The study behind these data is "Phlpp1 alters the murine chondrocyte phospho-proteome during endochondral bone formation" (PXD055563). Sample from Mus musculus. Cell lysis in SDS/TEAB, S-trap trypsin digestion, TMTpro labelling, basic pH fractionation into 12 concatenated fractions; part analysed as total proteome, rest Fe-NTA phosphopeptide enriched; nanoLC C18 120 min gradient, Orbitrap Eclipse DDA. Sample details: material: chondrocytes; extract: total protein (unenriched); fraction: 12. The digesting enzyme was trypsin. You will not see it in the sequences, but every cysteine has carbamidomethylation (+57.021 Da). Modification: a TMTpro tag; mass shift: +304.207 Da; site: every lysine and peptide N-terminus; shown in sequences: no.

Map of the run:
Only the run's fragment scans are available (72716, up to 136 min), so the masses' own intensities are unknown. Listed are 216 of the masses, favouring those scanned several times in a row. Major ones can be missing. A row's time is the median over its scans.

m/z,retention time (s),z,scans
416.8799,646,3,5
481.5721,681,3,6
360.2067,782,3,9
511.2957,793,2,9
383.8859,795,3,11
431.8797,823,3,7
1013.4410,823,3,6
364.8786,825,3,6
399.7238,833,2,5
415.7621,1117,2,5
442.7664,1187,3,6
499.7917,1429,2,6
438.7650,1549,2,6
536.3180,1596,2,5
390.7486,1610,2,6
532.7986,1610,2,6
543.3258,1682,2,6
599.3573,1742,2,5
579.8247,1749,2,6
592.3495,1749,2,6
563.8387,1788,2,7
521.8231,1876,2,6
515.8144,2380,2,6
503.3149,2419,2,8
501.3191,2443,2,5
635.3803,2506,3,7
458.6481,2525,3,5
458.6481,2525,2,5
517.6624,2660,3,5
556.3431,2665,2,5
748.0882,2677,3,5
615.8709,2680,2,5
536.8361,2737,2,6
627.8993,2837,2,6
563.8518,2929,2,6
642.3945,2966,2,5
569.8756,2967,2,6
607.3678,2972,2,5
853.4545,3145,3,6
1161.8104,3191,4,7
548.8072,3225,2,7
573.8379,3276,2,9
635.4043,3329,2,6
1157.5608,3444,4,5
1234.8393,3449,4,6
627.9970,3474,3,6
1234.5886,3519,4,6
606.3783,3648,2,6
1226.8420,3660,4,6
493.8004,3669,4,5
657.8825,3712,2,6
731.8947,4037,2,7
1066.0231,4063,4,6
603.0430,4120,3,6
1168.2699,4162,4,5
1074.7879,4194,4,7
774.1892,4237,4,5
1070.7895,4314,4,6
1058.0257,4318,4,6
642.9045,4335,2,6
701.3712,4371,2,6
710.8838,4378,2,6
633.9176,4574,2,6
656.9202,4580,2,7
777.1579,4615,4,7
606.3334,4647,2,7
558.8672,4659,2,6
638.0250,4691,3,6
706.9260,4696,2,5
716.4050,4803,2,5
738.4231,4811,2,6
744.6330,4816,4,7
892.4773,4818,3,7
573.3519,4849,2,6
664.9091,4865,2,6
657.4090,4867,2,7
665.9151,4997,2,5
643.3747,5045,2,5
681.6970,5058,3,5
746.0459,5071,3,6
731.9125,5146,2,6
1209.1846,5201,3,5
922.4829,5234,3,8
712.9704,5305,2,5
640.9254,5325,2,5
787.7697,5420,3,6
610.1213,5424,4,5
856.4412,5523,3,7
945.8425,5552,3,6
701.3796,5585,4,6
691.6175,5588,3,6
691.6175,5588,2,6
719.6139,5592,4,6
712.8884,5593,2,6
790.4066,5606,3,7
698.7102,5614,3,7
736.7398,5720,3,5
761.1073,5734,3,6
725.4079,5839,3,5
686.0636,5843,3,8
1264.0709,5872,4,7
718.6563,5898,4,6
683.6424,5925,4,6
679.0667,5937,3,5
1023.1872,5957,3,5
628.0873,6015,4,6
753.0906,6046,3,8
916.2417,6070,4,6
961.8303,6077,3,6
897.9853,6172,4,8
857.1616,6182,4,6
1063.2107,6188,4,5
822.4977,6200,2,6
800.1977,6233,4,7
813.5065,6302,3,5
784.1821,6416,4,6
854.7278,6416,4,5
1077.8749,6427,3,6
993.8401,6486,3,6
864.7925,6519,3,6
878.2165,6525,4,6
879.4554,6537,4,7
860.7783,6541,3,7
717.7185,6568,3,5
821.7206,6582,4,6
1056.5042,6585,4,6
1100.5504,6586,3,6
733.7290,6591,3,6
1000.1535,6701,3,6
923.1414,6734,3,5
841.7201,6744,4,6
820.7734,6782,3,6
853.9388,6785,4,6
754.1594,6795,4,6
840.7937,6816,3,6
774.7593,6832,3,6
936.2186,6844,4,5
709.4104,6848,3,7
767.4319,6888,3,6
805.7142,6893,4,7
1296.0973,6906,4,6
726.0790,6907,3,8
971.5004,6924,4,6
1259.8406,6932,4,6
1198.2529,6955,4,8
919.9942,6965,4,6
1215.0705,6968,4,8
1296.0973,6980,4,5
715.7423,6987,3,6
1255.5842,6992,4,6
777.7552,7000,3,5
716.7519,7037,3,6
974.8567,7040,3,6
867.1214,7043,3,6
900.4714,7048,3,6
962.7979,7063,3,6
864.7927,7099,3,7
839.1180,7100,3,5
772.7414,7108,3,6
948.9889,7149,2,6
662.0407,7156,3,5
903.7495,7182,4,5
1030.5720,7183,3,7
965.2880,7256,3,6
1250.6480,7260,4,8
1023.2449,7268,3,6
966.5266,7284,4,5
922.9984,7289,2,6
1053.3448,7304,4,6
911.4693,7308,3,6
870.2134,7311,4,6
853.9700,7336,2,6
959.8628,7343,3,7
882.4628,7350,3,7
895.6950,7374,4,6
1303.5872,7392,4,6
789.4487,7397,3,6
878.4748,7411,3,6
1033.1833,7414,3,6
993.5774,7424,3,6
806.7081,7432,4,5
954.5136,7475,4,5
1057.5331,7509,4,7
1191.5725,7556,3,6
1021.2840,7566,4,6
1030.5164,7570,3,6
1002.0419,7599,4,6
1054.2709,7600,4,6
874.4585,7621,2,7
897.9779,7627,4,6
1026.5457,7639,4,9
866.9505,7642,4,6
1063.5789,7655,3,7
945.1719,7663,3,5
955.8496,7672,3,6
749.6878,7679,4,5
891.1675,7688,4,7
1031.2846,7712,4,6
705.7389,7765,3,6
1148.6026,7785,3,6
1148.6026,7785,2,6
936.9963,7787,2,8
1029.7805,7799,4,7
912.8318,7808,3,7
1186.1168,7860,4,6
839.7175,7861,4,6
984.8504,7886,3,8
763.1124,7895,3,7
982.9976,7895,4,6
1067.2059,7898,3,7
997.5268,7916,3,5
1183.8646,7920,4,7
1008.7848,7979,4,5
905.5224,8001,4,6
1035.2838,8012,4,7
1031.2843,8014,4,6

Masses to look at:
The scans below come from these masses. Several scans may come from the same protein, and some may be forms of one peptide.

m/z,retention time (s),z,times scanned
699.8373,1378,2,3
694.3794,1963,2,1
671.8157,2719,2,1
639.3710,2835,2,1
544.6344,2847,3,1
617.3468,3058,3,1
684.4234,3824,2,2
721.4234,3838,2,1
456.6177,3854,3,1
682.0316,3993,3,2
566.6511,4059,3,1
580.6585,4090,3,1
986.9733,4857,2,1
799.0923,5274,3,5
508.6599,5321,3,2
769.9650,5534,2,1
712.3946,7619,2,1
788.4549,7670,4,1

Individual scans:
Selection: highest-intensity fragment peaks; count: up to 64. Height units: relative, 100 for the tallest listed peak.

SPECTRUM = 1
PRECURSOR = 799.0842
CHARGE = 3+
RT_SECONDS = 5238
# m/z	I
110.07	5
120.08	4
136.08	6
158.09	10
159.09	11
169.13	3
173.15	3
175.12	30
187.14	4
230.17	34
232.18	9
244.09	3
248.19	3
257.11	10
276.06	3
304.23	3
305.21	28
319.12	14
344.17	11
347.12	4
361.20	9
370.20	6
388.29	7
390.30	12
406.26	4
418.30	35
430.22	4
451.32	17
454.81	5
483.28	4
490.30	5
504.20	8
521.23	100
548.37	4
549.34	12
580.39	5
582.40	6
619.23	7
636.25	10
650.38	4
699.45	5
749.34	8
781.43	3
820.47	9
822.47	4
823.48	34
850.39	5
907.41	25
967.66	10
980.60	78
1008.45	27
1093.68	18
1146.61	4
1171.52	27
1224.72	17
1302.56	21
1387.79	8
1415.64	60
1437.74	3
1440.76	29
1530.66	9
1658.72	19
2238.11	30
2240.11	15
Assignment: KGADIMYTGTLDCWR
ID confidence: high
Protein: ADP/ATP translocase 1 (Slc25a4, P48962)
Peak identities: 136.08 Y immonium, 158.09 y1-NH3, 159.09 W immonium, 175.12 y1, 244.09 internal GAD, 276.06 internal DC, 305.21 cleaved tag, 319.12 internal CW-CO, 344.17 y2-NH3, 347.12 internal CW, 361.20 y2, 504.20 y3-NH3, 521.23 y3, 619.23 y4-NH3, 636.25 y4, 749.34 y5, 850.39 y6, 907.41 y7, 980.60 b4, 1008.45 y8, 1093.68 b5, 1171.52 y9, 1224.72 b6, 1302.56 y10, 1387.79 b7, 1415.64 y11, 1530.66 y12, 1658.72 y14

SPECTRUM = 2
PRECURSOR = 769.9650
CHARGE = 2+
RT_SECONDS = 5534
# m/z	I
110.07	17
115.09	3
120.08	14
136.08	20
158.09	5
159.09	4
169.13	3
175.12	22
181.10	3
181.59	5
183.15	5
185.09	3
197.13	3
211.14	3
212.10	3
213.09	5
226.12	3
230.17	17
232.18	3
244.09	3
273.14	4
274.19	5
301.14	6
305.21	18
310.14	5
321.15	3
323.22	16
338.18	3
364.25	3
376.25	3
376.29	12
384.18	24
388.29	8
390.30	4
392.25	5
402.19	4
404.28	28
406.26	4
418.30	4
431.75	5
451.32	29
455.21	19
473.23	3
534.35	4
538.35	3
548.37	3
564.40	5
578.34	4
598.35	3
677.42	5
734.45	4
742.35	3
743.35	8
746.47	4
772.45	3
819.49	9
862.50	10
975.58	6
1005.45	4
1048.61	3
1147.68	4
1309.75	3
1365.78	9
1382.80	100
Assignment: SVSVQGIIIYR
ID confidence: high
Protein: ADP/ATP translocase 1 (Slc25a4, P48962)
Peak identities: 136.08 Y immonium, 158.09 y1-NH3, 175.12 y1, 305.21 cleaved tag, 321.15 y2-NH3, 338.18 y2, 364.25 a1, 392.25 b1, 578.34 b3, 677.42 b4, 734.45 y6, 862.50 b6, 975.58 b7, 1048.61 y9, 1147.68 y10

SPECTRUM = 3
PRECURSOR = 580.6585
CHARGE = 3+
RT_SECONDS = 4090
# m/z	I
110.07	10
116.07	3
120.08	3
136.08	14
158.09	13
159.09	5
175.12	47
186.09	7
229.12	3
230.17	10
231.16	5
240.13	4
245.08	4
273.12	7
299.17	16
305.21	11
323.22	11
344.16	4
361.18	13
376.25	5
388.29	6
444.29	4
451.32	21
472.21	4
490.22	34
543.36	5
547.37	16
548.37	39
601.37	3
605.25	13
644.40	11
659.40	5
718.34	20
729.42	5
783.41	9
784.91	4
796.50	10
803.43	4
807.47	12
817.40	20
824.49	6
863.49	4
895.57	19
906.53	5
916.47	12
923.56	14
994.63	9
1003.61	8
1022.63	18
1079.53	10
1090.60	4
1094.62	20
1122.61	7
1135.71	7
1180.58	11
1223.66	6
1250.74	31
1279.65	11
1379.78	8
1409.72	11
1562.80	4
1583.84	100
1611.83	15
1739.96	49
Assignment: RVTYVVLDEADR
ID confidence: high
Protein: Probable ATP-dependent RNA helicase DDX46 (Ddx46, Q569Z5)
Peak identities: 136.08 Y immonium, 158.09 y1-NH3, 175.12 y1, 229.12 internal LD, 231.16 b1^2+, 245.08 internal DE, 273.12 y2-NH3, 305.21 cleaved tag, 344.16 y3-NH3, 361.18 y3, 472.21 y4-H2O, 490.22 y4, 543.36 b2-NH3, 605.25 y5, 644.40 b3-NH3, 718.34 y6, 796.50 a4, 807.47 b4-NH3, 817.40 y7, 824.49 b4, 895.57 a5, 906.53 b5-NH3, 916.47 y8, 923.56 b5, 994.63 a6, 1022.63 b6, 1079.53 y9, 1135.71 b7, 1180.58 y10, 1250.74 b8, 1279.65 y11, 1379.78 b9, 1739.96 parent

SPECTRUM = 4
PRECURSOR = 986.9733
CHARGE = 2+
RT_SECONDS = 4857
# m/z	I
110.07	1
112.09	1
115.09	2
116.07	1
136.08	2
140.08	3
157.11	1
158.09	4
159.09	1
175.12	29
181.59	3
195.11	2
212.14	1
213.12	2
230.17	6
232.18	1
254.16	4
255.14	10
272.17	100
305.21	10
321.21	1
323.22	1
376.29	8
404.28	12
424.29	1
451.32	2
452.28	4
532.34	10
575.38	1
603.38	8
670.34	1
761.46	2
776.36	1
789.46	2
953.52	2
Assignment: VQAWYMDESTADPR
ID confidence: fairly high
Protein: Acireductone dioxygenase (Adi1, Q99JT9)
Peak identities: 112.09 R-NH3 immonium, 136.08 Y immonium, 157.11 y1-H2O, 158.09 y1-NH3, 159.09 W immonium, 175.12 y1, 254.16 y2-H2O, 255.14 y2-NH3, 272.17 y2, 305.21 cleaved tag, 376.29 a1, 404.28 b1, 532.34 b2, 575.38 a3, 603.38 b3, 761.46 a4, 789.46 b4

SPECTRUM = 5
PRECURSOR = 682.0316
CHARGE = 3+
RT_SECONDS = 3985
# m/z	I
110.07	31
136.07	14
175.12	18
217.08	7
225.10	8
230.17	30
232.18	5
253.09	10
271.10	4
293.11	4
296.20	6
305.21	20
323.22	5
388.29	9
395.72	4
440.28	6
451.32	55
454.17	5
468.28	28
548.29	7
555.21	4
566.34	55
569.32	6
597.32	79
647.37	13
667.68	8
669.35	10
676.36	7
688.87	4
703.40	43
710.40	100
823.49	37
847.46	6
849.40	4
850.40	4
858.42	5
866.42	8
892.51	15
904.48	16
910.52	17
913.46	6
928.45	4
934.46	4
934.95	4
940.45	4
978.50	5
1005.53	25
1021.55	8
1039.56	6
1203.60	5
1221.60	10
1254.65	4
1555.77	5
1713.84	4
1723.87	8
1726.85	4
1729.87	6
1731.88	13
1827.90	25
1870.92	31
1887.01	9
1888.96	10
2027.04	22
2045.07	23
Assignment: YELISETGGSHDK
ID confidence: high
Protein: Interleukin enhancer-binding factor 3 (Ilf3, Q9Z1X4) (or a close relative)
Peak identities: 110.07 H immonium, 136.07 Y immonium, 217.08 internal SE, 225.10 internal SH, 253.09 internal HD, 305.21 cleaved tag, 395.72 y4^2+, 440.28 a1, 451.32 y1, 468.28 b1, 566.34 y2, 569.32 a2, 597.32 b2, 676.36 parent-NH3^3+, 703.40 y3, 710.40 b3, 823.49 b4, 847.46 y5, 892.51 b5-H2O, 904.48 y6, 910.52 b5, 1005.53 y7, 1021.55 b6-H2O, 1039.56 b6, 1203.60 y9-H2O, 1221.60 y9, 1254.65 b9

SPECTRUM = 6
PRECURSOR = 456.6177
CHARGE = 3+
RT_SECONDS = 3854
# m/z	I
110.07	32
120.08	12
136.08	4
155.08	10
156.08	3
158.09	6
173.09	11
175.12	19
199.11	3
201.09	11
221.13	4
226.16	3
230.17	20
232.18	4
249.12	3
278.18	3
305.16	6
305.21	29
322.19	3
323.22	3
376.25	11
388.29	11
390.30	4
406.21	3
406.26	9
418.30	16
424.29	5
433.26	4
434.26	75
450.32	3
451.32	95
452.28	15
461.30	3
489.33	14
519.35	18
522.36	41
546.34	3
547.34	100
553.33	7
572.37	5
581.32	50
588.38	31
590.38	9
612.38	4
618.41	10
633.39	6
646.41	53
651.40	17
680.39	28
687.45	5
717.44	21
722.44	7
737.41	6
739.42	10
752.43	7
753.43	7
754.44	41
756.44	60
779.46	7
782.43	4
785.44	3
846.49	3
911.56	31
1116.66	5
Assignment: ELVAEAK
ID confidence: high
Protein: Serine/threonine-protein kinase 10 (Stk10, O55098)
Peak identities: 173.09 internal AE-CO, 201.09 internal AE, 226.16 y1^2+, 305.21 cleaved tag, 406.26 a1, 434.26 b1, 451.32 y1, 519.35 a2, 522.36 y2, 547.34 b2, 618.41 a3, 633.39 y3-H2O, 646.41 b3, 651.40 y3, 717.44 b4, 722.44 y4, 846.49 b5

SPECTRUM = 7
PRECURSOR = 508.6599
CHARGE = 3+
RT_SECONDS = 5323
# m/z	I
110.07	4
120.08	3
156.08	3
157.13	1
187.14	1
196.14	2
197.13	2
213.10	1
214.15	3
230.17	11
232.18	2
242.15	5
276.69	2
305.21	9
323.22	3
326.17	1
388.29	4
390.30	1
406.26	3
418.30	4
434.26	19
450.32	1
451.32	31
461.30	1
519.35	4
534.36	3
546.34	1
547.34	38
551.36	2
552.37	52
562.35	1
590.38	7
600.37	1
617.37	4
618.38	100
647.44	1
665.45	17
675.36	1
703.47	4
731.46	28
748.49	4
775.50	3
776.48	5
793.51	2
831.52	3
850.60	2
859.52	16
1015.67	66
Assignment: ELALQITK
ID confidence: high
Protein: Probable ATP-dependent RNA helicase DDX46 (Ddx46, Q569Z5)
Peak identities: 214.15 internal LQ-CO, 242.15 internal LQ, 276.69 y2^2+, 305.21 cleaved tag, 406.26 a1, 434.26 b1, 451.32 y1, 519.35 a2, 534.36 y2-H2O, 547.34 b2, 552.37 y2, 590.38 a3, 600.37 b3-H2O, 618.38 b3, 647.44 y3-H2O, 665.45 y3, 703.47 a4, 731.46 b4, 775.50 y4-H2O, 776.48 y4-NH3, 793.51 y4, 831.52 a5, 859.52 b5

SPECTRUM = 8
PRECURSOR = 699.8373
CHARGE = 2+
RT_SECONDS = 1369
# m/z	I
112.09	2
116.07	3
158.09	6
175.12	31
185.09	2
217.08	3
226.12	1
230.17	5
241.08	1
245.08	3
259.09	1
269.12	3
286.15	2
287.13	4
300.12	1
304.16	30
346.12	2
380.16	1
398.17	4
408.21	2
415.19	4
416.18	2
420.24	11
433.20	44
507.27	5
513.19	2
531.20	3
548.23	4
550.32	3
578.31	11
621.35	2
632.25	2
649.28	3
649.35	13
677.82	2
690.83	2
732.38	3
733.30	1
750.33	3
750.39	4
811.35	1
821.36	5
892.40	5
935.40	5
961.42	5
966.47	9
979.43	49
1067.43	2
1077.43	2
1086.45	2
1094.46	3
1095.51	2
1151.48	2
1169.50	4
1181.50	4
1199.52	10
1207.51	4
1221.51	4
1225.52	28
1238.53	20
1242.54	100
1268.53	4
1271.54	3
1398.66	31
Assignment: DSAATTDEER
ID confidence: high
Protein: DNA damage-binding protein 1 (Ddb1, Q3U1J4)
Peak identities: 112.09 R-NH3 immonium, 158.09 y1-NH3, 175.12 y1, 217.08 internal TD, 241.08 internal EE-H2O, 245.08 internal DE, 259.09 internal EE, 286.15 y2-H2O, 287.13 y2-NH3, 304.16 y2, 346.12 internal TDE, 415.19 y3-H2O, 416.18 y3-NH3, 420.24 b1, 433.20 y3, 507.27 b2, 531.20 y4-NH3, 548.23 y4, 550.32 a3, 578.31 b3, 621.35 a4, 632.25 y5-NH3, 649.28 y5, 649.35 b4, 690.83 parent-H2O^2+, 732.38 b5-H2O, 733.30 y6-NH3, 750.33 y6, 750.39 b5, 821.36 y7, 892.40 y8, 961.42 y9-H2O, 966.47 b7, 979.43 y9, 1095.51 b8, 1398.66 parent

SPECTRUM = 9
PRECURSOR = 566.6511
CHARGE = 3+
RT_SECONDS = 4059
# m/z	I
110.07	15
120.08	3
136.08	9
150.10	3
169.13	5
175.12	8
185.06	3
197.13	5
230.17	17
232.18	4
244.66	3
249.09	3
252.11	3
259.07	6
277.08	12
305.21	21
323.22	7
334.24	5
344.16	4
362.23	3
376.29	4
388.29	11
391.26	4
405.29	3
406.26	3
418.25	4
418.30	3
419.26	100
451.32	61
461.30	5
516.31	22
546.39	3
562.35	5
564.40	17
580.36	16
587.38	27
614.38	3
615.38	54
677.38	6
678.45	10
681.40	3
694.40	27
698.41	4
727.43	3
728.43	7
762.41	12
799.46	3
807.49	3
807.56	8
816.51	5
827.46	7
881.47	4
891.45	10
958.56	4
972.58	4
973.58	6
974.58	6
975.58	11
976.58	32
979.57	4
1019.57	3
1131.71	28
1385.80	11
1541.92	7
Assignment: NPVM(ox)ELNEK
ID confidence: high
Protein: Interleukin enhancer-binding factor 3 (Ilf3, Q9Z1X4) (or a close relative)
Peak identities: 169.13 internal PV-CO, 197.13 internal PV, 249.09 internal M(ox)E-CO, 259.07 internal M(ox)E-H2O, 277.08 internal M(ox)E, 305.21 cleaved tag, 344.16 internal PVM(ox), 391.26 a1, 419.26 b1, 451.32 y1, 516.31 b2, 562.35 y2-H2O, 580.36 y2, 587.38 a3, 615.38 b3, 677.38 y3-NH3, 694.40 y3, 698.41 b4-CH4SO, 762.41 b4, 807.49 y4, 827.46 b5-CH4SO, 891.45 b5, 1019.57 y6-CH4SO

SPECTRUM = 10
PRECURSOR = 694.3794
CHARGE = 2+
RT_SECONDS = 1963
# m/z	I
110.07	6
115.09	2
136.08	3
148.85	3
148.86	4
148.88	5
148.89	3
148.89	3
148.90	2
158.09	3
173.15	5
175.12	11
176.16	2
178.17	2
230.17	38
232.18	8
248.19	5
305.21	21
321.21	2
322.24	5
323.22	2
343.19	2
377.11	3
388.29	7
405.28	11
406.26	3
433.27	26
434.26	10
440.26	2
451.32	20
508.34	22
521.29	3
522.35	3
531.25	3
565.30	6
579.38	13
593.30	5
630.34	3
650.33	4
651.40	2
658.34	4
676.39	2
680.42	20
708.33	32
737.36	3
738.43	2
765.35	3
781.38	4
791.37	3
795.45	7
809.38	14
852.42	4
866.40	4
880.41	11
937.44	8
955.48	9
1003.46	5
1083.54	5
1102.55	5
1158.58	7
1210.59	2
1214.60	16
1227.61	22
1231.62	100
Assignment: QCDTAGK
ID confidence: high
Protein: Tether containing UBX domain for GLUT4 (Aspscr1, Q8VBT9)
Peak identities: 305.21 cleaved tag, 377.11 internal CDT, 405.28 a1, 433.27 b1, 451.32 y1, 508.34 y2, 565.30 a2, 579.38 y3, 593.30 b2, 680.42 y4, 708.33 b3, 781.38 a4, 791.37 b4-H2O, 795.45 y5, 809.38 b4, 852.42 a5, 880.41 b5, 937.44 b6, 955.48 y6

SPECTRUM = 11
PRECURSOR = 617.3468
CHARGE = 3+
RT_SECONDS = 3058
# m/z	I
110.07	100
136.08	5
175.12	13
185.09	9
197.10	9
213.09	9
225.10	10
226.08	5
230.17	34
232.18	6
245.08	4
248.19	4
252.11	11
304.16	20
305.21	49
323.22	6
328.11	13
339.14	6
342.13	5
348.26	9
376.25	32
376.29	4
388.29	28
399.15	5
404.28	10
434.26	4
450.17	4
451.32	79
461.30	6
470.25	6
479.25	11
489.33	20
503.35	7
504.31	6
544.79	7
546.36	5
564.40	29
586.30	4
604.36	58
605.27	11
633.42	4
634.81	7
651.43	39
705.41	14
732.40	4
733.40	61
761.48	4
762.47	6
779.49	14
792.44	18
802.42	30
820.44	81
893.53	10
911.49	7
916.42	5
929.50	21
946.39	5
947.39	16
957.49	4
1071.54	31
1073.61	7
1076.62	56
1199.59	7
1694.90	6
Assignment: ALDESHNQSLK
ID confidence: high
Protein: Serine/threonine-protein kinase 10 (Stk10, O55098)
Peak identities: 110.07 H immonium, 197.10 internal SH-CO, 225.10 internal SH, 245.08 internal DE, 252.11 internal HN, 305.21 cleaved tag, 339.14 internal SHN, 348.26 a1, 376.25 b1, 451.32 y1, 470.25 b6-H2O^2+, 479.25 b6^2+, 489.33 b2, 564.40 y2, 604.36 b3, 633.42 y3-H2O, 634.81 b9-H2O^2+, 651.43 y3, 705.41 a4, 733.40 b4, 761.48 y4-H2O, 762.47 y4-NH3, 779.49 y4, 792.44 a5, 802.42 b5-H2O, 820.44 b5, 893.53 y5, 929.50 a6, 957.49 b6, 1071.54 b7, 1199.59 b8

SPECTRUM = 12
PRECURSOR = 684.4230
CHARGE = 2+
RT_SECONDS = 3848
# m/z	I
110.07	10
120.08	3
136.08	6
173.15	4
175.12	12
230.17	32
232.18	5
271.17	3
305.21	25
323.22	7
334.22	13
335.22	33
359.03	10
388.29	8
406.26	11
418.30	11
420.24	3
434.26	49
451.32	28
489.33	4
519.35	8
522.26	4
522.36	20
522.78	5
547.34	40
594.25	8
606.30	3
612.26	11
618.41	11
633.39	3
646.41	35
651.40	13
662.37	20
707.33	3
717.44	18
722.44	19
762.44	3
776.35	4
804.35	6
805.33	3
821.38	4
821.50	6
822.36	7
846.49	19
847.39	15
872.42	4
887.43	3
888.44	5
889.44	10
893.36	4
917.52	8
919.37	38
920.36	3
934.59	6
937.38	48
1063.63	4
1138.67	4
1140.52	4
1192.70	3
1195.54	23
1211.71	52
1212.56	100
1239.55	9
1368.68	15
Same neutral mass as scan 6, at another charge and at about the same time. Shared peaks include scan 6's b2, b3, b4, b5, y1, y2, y3 and y4.
Assignment: ELVAEAK
ID confidence: high
Protein: Serine/threonine-protein kinase 10 (Stk10, O55098)
Peak identities: 305.21 cleaved tag, 406.26 a1, 434.26 b1, 451.32 y1, 519.35 a2, 522.36 y2, 547.34 b2, 618.41 a3, 633.39 y3-H2O, 646.41 b3, 651.40 y3, 717.44 b4, 722.44 y4, 821.50 y5, 846.49 b5, 917.52 b6, 934.59 y6

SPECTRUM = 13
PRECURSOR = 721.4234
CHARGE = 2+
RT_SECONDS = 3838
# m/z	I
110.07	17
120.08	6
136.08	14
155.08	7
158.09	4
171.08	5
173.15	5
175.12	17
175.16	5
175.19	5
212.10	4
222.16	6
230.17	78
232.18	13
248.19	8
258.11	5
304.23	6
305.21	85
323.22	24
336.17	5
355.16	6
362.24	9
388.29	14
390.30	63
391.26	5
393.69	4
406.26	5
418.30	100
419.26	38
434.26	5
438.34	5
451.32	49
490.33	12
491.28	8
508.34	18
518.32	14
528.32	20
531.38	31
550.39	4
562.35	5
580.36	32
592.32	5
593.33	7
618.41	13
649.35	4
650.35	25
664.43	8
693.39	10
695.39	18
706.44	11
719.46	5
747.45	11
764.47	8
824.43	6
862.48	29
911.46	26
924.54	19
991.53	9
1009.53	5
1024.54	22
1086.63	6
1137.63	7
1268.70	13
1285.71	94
Assignment: IISEDEK
ID confidence: high
Protein: Serine/threonine-protein kinase 10 (Stk10, O55098)
Peak identities: 305.21 cleaved tag, 390.30 a1, 418.30 b1, 451.32 y1, 531.38 b2, 562.35 y2-H2O, 580.36 y2, 618.41 b3, 695.39 y3, 719.46 a4, 747.45 b4, 824.43 y4, 862.48 b5, 911.46 y5, 991.53 b6, 1024.54 y6

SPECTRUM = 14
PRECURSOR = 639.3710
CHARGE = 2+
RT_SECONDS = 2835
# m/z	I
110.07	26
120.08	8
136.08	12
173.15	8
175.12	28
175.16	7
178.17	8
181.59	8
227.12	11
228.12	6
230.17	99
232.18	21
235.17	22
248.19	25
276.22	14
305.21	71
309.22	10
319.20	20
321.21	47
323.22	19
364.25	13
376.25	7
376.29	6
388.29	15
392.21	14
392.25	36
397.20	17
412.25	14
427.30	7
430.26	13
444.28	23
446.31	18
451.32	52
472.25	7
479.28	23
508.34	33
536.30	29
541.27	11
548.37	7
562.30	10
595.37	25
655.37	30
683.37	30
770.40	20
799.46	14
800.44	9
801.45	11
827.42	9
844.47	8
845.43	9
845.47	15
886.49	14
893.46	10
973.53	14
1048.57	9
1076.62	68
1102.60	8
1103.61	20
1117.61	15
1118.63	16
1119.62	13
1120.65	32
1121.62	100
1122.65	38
Assignment: SSGFSGK
ID confidence: high
Protein: Probable ATP-dependent RNA helicase DDX46 (Ddx46, Q569Z5)
Peak identities: 120.08 F immonium, 305.21 cleaved tag, 364.25 a1, 392.25 b1, 451.32 y1, 479.28 b2, 508.34 y2, 536.30 b3, 595.37 y3, 655.37 a4, 683.37 b4, 770.40 b5, 799.46 y5, 827.42 b6, 886.49 y6

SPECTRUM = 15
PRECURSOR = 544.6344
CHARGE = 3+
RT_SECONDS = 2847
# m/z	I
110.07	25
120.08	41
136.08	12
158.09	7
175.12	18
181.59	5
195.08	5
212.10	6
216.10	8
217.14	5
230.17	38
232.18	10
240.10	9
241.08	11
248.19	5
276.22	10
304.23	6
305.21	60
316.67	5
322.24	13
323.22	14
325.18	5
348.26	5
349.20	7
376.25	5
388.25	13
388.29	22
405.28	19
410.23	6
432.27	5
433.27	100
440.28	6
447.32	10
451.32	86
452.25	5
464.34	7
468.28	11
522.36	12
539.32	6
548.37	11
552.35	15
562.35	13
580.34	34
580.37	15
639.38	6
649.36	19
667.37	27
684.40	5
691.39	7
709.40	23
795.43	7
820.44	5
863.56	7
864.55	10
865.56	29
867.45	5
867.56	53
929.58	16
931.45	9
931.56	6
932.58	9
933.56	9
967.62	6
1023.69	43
Assignment: QFSQQEEK
ID confidence: high
Protein: Serine/threonine-protein kinase 10 (Stk10, O55098)
Peak identities: 120.08 F immonium, 216.10 internal SQ, 305.21 cleaved tag, 405.28 a1, 410.23 y4-H2O^2+, 433.27 b1, 451.32 y1, 552.35 a2, 562.35 y2-H2O, 580.34 b2, 580.37 y2, 639.38 a3, 649.36 b3-H2O, 667.37 b3, 691.39 y3-H2O, 709.40 y3, 795.43 b4, 820.44 y4-NH3

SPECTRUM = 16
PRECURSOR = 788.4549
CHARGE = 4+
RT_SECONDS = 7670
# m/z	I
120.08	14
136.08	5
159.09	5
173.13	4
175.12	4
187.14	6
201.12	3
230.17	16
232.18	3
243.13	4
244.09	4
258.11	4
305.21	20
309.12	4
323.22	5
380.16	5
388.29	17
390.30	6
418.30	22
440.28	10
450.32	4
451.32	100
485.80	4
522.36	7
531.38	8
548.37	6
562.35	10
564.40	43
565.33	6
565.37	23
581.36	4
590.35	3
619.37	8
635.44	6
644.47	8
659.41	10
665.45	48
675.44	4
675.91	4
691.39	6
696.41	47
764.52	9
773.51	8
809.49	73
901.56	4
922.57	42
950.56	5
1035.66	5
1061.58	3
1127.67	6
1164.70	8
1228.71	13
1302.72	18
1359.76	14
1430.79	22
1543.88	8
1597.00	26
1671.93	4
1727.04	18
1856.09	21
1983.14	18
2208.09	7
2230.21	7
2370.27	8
Assignment: LFMLLLEKEEQMDGTVTLK
ID confidence: high
Protein: DNA damage-binding protein 1 (Ddb1, Q3U1J4)
Peak identities: 120.08 F immonium, 173.13 internal TV-CO, 201.12 internal TV, 243.13 internal LE, 258.11 internal EQ, 305.21 cleaved tag, 390.30 a1, 418.30 b1, 451.32 y1, 562.35 internal EK, 564.40 y2, 565.37 b2, 665.45 y3, 675.44 internal LEK, 691.39 internal EKE, 696.41 b3, 764.52 y4, 809.49 b4, 922.57 b5, 1035.66 b6, 1164.70 b7, 1597.00 b8, 1983.14 b11, 2370.27 b15-NH3

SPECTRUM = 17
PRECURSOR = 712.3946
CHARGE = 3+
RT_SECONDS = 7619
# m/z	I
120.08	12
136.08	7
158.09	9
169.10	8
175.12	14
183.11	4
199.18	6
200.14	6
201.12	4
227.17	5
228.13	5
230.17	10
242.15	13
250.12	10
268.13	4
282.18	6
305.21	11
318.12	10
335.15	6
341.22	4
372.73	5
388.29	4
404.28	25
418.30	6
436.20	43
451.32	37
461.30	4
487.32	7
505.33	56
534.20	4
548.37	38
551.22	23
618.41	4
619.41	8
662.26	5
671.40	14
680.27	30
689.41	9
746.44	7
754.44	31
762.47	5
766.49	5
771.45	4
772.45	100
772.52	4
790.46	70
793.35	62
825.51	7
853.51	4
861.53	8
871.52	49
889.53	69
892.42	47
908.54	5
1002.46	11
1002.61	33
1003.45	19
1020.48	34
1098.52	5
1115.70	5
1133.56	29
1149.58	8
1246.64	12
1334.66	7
Assignment: VTPSTVLLQVLEDTCR
ID confidence: high
Protein: Tether containing UBX domain for GLUT4 (Aspscr1, Q8VBT9)
Peak identities: 158.09 y1-NH3, 175.12 y1, 183.11 internal TV-H2O, 199.18 internal LL-CO, 200.14 internal QV-CO, 201.12 internal TV, 227.17 internal LL, 228.13 internal QV, 242.15 internal LQ, 305.21 cleaved tag, 318.12 y2-NH3, 335.15 y2, 341.22 internal LQV, 404.28 b1, 436.20 y3, 487.32 b2-H2O, 505.33 b2, 534.20 y4-NH3, 551.22 y4, 662.26 y5-H2O, 671.40 b4-H2O, 680.27 y5, 689.41 b4, 762.47 a5, 772.45 b5-H2O, 790.46 b5, 793.35 y6, 861.53 a6, 871.52 b6-H2O, 889.53 b6, 892.42 y7, 1002.46 y8-H2O, 1002.61 b7, 1003.45 y8-NH3, 1020.48 y8, 1115.70 b8, 1133.56 y9, 1246.64 y10

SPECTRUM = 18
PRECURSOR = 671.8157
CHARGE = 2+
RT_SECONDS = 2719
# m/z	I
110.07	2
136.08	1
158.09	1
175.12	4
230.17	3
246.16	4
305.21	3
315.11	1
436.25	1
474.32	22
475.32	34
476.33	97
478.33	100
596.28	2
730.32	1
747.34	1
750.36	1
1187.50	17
Assignment: MCPGMSEAR
ID confidence: fairly high
Protein: Mas-related G-protein coupled receptor member F (Mrgprf, Q8VCJ6)
Peak identities: 158.09 y1-NH3, 175.12 y1, 246.16 y2, 305.21 cleaved tag, 436.25 b1, 596.28 b2, 730.32 y7-NH3, 747.34 y7, 750.36 b4

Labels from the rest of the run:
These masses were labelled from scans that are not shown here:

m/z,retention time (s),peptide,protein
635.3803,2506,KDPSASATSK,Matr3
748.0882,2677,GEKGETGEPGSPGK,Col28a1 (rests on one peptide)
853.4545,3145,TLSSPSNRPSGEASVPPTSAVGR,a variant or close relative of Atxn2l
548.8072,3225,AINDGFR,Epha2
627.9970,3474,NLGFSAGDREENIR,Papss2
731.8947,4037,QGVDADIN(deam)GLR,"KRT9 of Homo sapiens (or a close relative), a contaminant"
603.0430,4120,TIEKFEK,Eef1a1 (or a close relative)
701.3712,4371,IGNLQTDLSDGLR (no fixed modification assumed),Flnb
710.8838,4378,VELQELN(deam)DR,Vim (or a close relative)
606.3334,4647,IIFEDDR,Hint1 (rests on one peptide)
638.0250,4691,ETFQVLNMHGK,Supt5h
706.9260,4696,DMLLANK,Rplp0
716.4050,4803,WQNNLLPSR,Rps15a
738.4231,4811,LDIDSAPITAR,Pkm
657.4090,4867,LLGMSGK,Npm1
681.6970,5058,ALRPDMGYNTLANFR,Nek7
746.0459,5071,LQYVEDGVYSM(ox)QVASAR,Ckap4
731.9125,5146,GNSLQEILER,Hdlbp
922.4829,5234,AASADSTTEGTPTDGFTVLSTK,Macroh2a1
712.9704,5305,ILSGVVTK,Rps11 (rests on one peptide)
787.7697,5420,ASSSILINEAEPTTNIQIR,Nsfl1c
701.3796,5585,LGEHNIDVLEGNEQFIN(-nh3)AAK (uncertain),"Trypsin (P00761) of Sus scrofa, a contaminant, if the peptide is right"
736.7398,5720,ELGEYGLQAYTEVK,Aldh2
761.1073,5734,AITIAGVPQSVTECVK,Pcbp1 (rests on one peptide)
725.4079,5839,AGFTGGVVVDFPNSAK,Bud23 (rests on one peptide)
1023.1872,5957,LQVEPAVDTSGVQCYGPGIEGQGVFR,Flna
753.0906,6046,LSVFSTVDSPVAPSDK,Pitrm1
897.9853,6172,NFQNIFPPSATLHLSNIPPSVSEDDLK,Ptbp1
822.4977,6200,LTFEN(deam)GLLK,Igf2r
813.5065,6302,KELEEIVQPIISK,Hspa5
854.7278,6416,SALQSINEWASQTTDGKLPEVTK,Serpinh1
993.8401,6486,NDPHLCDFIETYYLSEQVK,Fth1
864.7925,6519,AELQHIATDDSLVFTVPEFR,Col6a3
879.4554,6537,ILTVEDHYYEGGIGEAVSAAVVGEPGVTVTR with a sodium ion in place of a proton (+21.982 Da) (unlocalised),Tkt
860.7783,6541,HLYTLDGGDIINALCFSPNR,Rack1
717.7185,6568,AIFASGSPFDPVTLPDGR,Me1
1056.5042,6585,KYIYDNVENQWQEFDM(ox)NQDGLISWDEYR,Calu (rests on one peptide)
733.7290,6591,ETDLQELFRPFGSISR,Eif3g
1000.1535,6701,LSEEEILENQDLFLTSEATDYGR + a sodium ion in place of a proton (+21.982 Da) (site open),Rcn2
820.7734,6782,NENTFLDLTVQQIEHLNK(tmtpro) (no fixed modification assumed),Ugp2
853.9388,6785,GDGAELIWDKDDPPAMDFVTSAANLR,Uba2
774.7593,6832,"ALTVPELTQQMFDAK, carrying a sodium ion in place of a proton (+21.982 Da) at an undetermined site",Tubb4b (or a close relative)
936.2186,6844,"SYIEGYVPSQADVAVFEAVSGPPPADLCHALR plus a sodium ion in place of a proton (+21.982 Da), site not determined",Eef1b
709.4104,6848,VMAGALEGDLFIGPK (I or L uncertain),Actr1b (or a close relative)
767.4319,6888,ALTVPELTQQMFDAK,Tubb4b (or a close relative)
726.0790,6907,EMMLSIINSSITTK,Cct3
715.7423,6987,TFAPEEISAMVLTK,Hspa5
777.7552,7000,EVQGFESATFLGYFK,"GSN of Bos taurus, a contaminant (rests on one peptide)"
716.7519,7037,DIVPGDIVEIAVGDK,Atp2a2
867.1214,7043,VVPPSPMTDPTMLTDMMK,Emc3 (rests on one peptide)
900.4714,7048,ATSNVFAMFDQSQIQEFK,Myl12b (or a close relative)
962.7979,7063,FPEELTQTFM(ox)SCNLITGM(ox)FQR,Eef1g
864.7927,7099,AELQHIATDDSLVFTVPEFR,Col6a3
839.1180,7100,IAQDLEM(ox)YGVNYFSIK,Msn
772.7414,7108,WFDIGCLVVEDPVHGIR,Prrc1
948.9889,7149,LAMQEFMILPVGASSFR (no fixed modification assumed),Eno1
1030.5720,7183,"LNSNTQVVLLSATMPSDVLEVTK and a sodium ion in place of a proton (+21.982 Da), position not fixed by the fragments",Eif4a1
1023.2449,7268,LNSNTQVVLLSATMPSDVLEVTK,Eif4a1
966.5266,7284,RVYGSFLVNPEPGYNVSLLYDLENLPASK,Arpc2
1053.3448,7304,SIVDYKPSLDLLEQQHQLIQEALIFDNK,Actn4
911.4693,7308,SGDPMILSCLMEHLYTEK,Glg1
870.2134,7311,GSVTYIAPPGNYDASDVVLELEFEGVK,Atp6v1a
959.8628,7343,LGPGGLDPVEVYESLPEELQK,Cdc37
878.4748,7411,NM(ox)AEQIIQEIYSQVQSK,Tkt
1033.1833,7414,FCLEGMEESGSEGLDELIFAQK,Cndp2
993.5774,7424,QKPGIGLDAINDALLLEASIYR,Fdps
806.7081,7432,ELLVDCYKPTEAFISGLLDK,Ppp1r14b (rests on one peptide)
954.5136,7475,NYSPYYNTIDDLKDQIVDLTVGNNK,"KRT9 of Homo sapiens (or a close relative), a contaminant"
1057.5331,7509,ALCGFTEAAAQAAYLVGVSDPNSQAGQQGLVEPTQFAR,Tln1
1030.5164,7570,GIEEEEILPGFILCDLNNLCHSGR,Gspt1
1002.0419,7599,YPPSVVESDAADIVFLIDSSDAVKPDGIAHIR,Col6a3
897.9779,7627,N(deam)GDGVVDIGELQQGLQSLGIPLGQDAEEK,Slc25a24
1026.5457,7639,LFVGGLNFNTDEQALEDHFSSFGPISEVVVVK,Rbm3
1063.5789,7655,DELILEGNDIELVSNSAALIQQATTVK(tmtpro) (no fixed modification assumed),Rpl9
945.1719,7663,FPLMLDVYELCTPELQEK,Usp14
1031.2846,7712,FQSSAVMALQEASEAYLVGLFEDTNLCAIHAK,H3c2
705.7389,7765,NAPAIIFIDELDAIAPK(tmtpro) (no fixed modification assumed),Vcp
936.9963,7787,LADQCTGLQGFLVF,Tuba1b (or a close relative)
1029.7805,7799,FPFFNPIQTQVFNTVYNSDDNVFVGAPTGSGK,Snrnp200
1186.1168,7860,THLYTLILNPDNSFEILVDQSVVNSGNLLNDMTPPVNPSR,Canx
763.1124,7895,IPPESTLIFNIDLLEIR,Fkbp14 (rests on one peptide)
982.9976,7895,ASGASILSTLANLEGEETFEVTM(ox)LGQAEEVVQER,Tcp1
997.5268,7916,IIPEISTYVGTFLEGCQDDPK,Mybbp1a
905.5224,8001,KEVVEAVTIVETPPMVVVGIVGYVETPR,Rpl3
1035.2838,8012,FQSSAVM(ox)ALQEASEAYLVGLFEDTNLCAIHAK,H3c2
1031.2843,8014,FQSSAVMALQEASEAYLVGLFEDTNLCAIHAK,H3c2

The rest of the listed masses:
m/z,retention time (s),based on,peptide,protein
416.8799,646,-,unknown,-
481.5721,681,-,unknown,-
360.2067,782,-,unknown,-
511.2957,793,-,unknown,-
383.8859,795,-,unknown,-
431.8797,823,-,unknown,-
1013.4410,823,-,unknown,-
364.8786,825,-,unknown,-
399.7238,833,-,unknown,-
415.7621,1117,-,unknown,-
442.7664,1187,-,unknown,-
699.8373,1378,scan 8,DSAATTDEER,Ddb1
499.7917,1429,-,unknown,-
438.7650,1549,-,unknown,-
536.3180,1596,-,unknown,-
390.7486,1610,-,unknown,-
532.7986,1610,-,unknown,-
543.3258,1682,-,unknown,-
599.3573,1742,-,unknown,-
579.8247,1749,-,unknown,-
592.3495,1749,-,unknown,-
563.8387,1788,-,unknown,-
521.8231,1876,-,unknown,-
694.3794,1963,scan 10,QCDTAGK,Aspscr1
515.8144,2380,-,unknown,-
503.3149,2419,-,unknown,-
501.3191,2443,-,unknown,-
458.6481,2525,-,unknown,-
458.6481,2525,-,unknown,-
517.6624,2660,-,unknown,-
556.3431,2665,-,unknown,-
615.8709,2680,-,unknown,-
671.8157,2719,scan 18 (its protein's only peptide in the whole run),MCPGMSEAR,Mrgprf (rests on one peptide)
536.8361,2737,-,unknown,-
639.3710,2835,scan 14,SSGFSGK,Ddx46
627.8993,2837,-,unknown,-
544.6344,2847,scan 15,QFSQQEEK,Stk10
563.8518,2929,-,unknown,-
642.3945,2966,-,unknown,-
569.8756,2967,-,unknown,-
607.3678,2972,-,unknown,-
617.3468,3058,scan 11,ALDESHNQSLK,Stk10
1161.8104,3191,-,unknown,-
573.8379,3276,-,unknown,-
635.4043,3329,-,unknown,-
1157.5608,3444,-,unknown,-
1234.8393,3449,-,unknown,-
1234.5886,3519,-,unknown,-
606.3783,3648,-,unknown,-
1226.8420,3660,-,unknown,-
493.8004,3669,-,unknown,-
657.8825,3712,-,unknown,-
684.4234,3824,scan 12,ELVAEAK,Stk10
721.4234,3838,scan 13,IISEDEK,Stk10
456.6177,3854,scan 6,ELVAEAK,Stk10
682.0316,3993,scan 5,YELISETGGSHDK,Ilf3 (or a close relative)
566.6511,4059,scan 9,NPVM(ox)ELNEK,Ilf3 (or a close relative)
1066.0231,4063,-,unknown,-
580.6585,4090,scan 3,RVTYVVLDEADR,Ddx46
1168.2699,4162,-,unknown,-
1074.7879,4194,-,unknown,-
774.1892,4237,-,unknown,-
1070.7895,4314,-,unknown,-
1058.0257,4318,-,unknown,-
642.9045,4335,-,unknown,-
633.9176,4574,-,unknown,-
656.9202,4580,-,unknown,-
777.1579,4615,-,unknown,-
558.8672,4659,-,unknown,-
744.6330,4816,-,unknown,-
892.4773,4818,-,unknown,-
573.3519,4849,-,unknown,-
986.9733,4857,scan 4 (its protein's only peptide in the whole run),VQAWYMDESTADPR,Adi1 (rests on one peptide)
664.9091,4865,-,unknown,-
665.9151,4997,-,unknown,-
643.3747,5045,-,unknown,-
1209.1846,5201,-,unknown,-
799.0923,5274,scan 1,KGADIMYTGTLDCWR,Slc25a4
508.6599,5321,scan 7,ELALQITK,Ddx46
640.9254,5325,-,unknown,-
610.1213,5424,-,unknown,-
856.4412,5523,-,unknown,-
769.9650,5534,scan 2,SVSVQGIIIYR,Slc25a4
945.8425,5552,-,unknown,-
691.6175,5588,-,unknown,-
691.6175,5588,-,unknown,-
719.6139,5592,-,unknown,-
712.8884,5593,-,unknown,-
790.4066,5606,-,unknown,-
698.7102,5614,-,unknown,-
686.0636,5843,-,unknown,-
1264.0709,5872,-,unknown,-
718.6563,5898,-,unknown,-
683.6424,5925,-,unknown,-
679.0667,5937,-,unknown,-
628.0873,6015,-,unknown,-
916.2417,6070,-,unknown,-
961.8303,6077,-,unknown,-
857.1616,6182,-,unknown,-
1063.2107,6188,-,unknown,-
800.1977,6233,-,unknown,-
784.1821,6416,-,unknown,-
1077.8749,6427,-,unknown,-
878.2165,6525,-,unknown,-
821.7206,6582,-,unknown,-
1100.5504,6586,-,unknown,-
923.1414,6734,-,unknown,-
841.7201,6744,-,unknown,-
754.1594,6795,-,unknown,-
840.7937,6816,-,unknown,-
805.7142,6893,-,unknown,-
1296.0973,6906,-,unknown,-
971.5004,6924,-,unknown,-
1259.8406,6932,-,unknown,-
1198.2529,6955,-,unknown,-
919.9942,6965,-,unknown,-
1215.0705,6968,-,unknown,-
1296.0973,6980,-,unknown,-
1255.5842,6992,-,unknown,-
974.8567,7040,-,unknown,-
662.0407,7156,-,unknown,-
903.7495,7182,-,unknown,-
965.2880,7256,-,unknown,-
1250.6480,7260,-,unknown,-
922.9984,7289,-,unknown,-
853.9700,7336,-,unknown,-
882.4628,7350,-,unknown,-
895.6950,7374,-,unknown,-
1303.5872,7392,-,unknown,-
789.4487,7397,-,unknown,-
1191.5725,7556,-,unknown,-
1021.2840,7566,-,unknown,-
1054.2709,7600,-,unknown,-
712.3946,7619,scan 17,VTPSTVLLQVLEDTCR,Aspscr1
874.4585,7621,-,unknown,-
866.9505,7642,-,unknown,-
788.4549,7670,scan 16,LFMLLLEKEEQMDGTVTLK,Ddb1
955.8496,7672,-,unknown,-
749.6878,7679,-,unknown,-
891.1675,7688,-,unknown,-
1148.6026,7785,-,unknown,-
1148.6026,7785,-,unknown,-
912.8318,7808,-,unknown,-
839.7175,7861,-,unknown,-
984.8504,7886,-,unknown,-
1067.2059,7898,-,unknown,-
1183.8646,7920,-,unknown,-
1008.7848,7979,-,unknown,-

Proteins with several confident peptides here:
- Scans 1 and 2: 2 peptides of ADP/ATP translocase 1 (Slc25a4, P48962). These scans cover residues 178-188 and 245-259 of its 298 residues.
- Scans 3, 7 and 14: 3 peptides of Probable ATP-dependent RNA helicase DDX46 (Ddx46, Q569Z5). These scans cover residues 456-463, 522-533 and 770-776 of its 1032 residues.
- Scans 5 and 9: 2 peptides of Interleukin enhancer-binding factor 3 (Ilf3, Q9Z1X4). These scans cover residues 527-535 and 541-553 of its 898 residues. Each could also come from a close relative.
- Scans 6, 11, 12, 13 and 15: 4 peptides of Serine/threonine-protein kinase 10 (Stk10, O55098). These scans cover residues 305-311, 546-552, 841-848 and 900-910 of its 966 residues.
- Scans 8 and 16: 2 peptides of DNA damage-binding protein 1 (Ddb1, Q3U1J4). These scans cover residues 280-298 and 980-989 of its 1140 residues.
- Scans 10 and 17: 2 peptides of Tether containing UBX domain for GLUT4 (Aspscr1, Q8VBT9). These scans cover residues 26-41 and 174-180 of its 550 residues.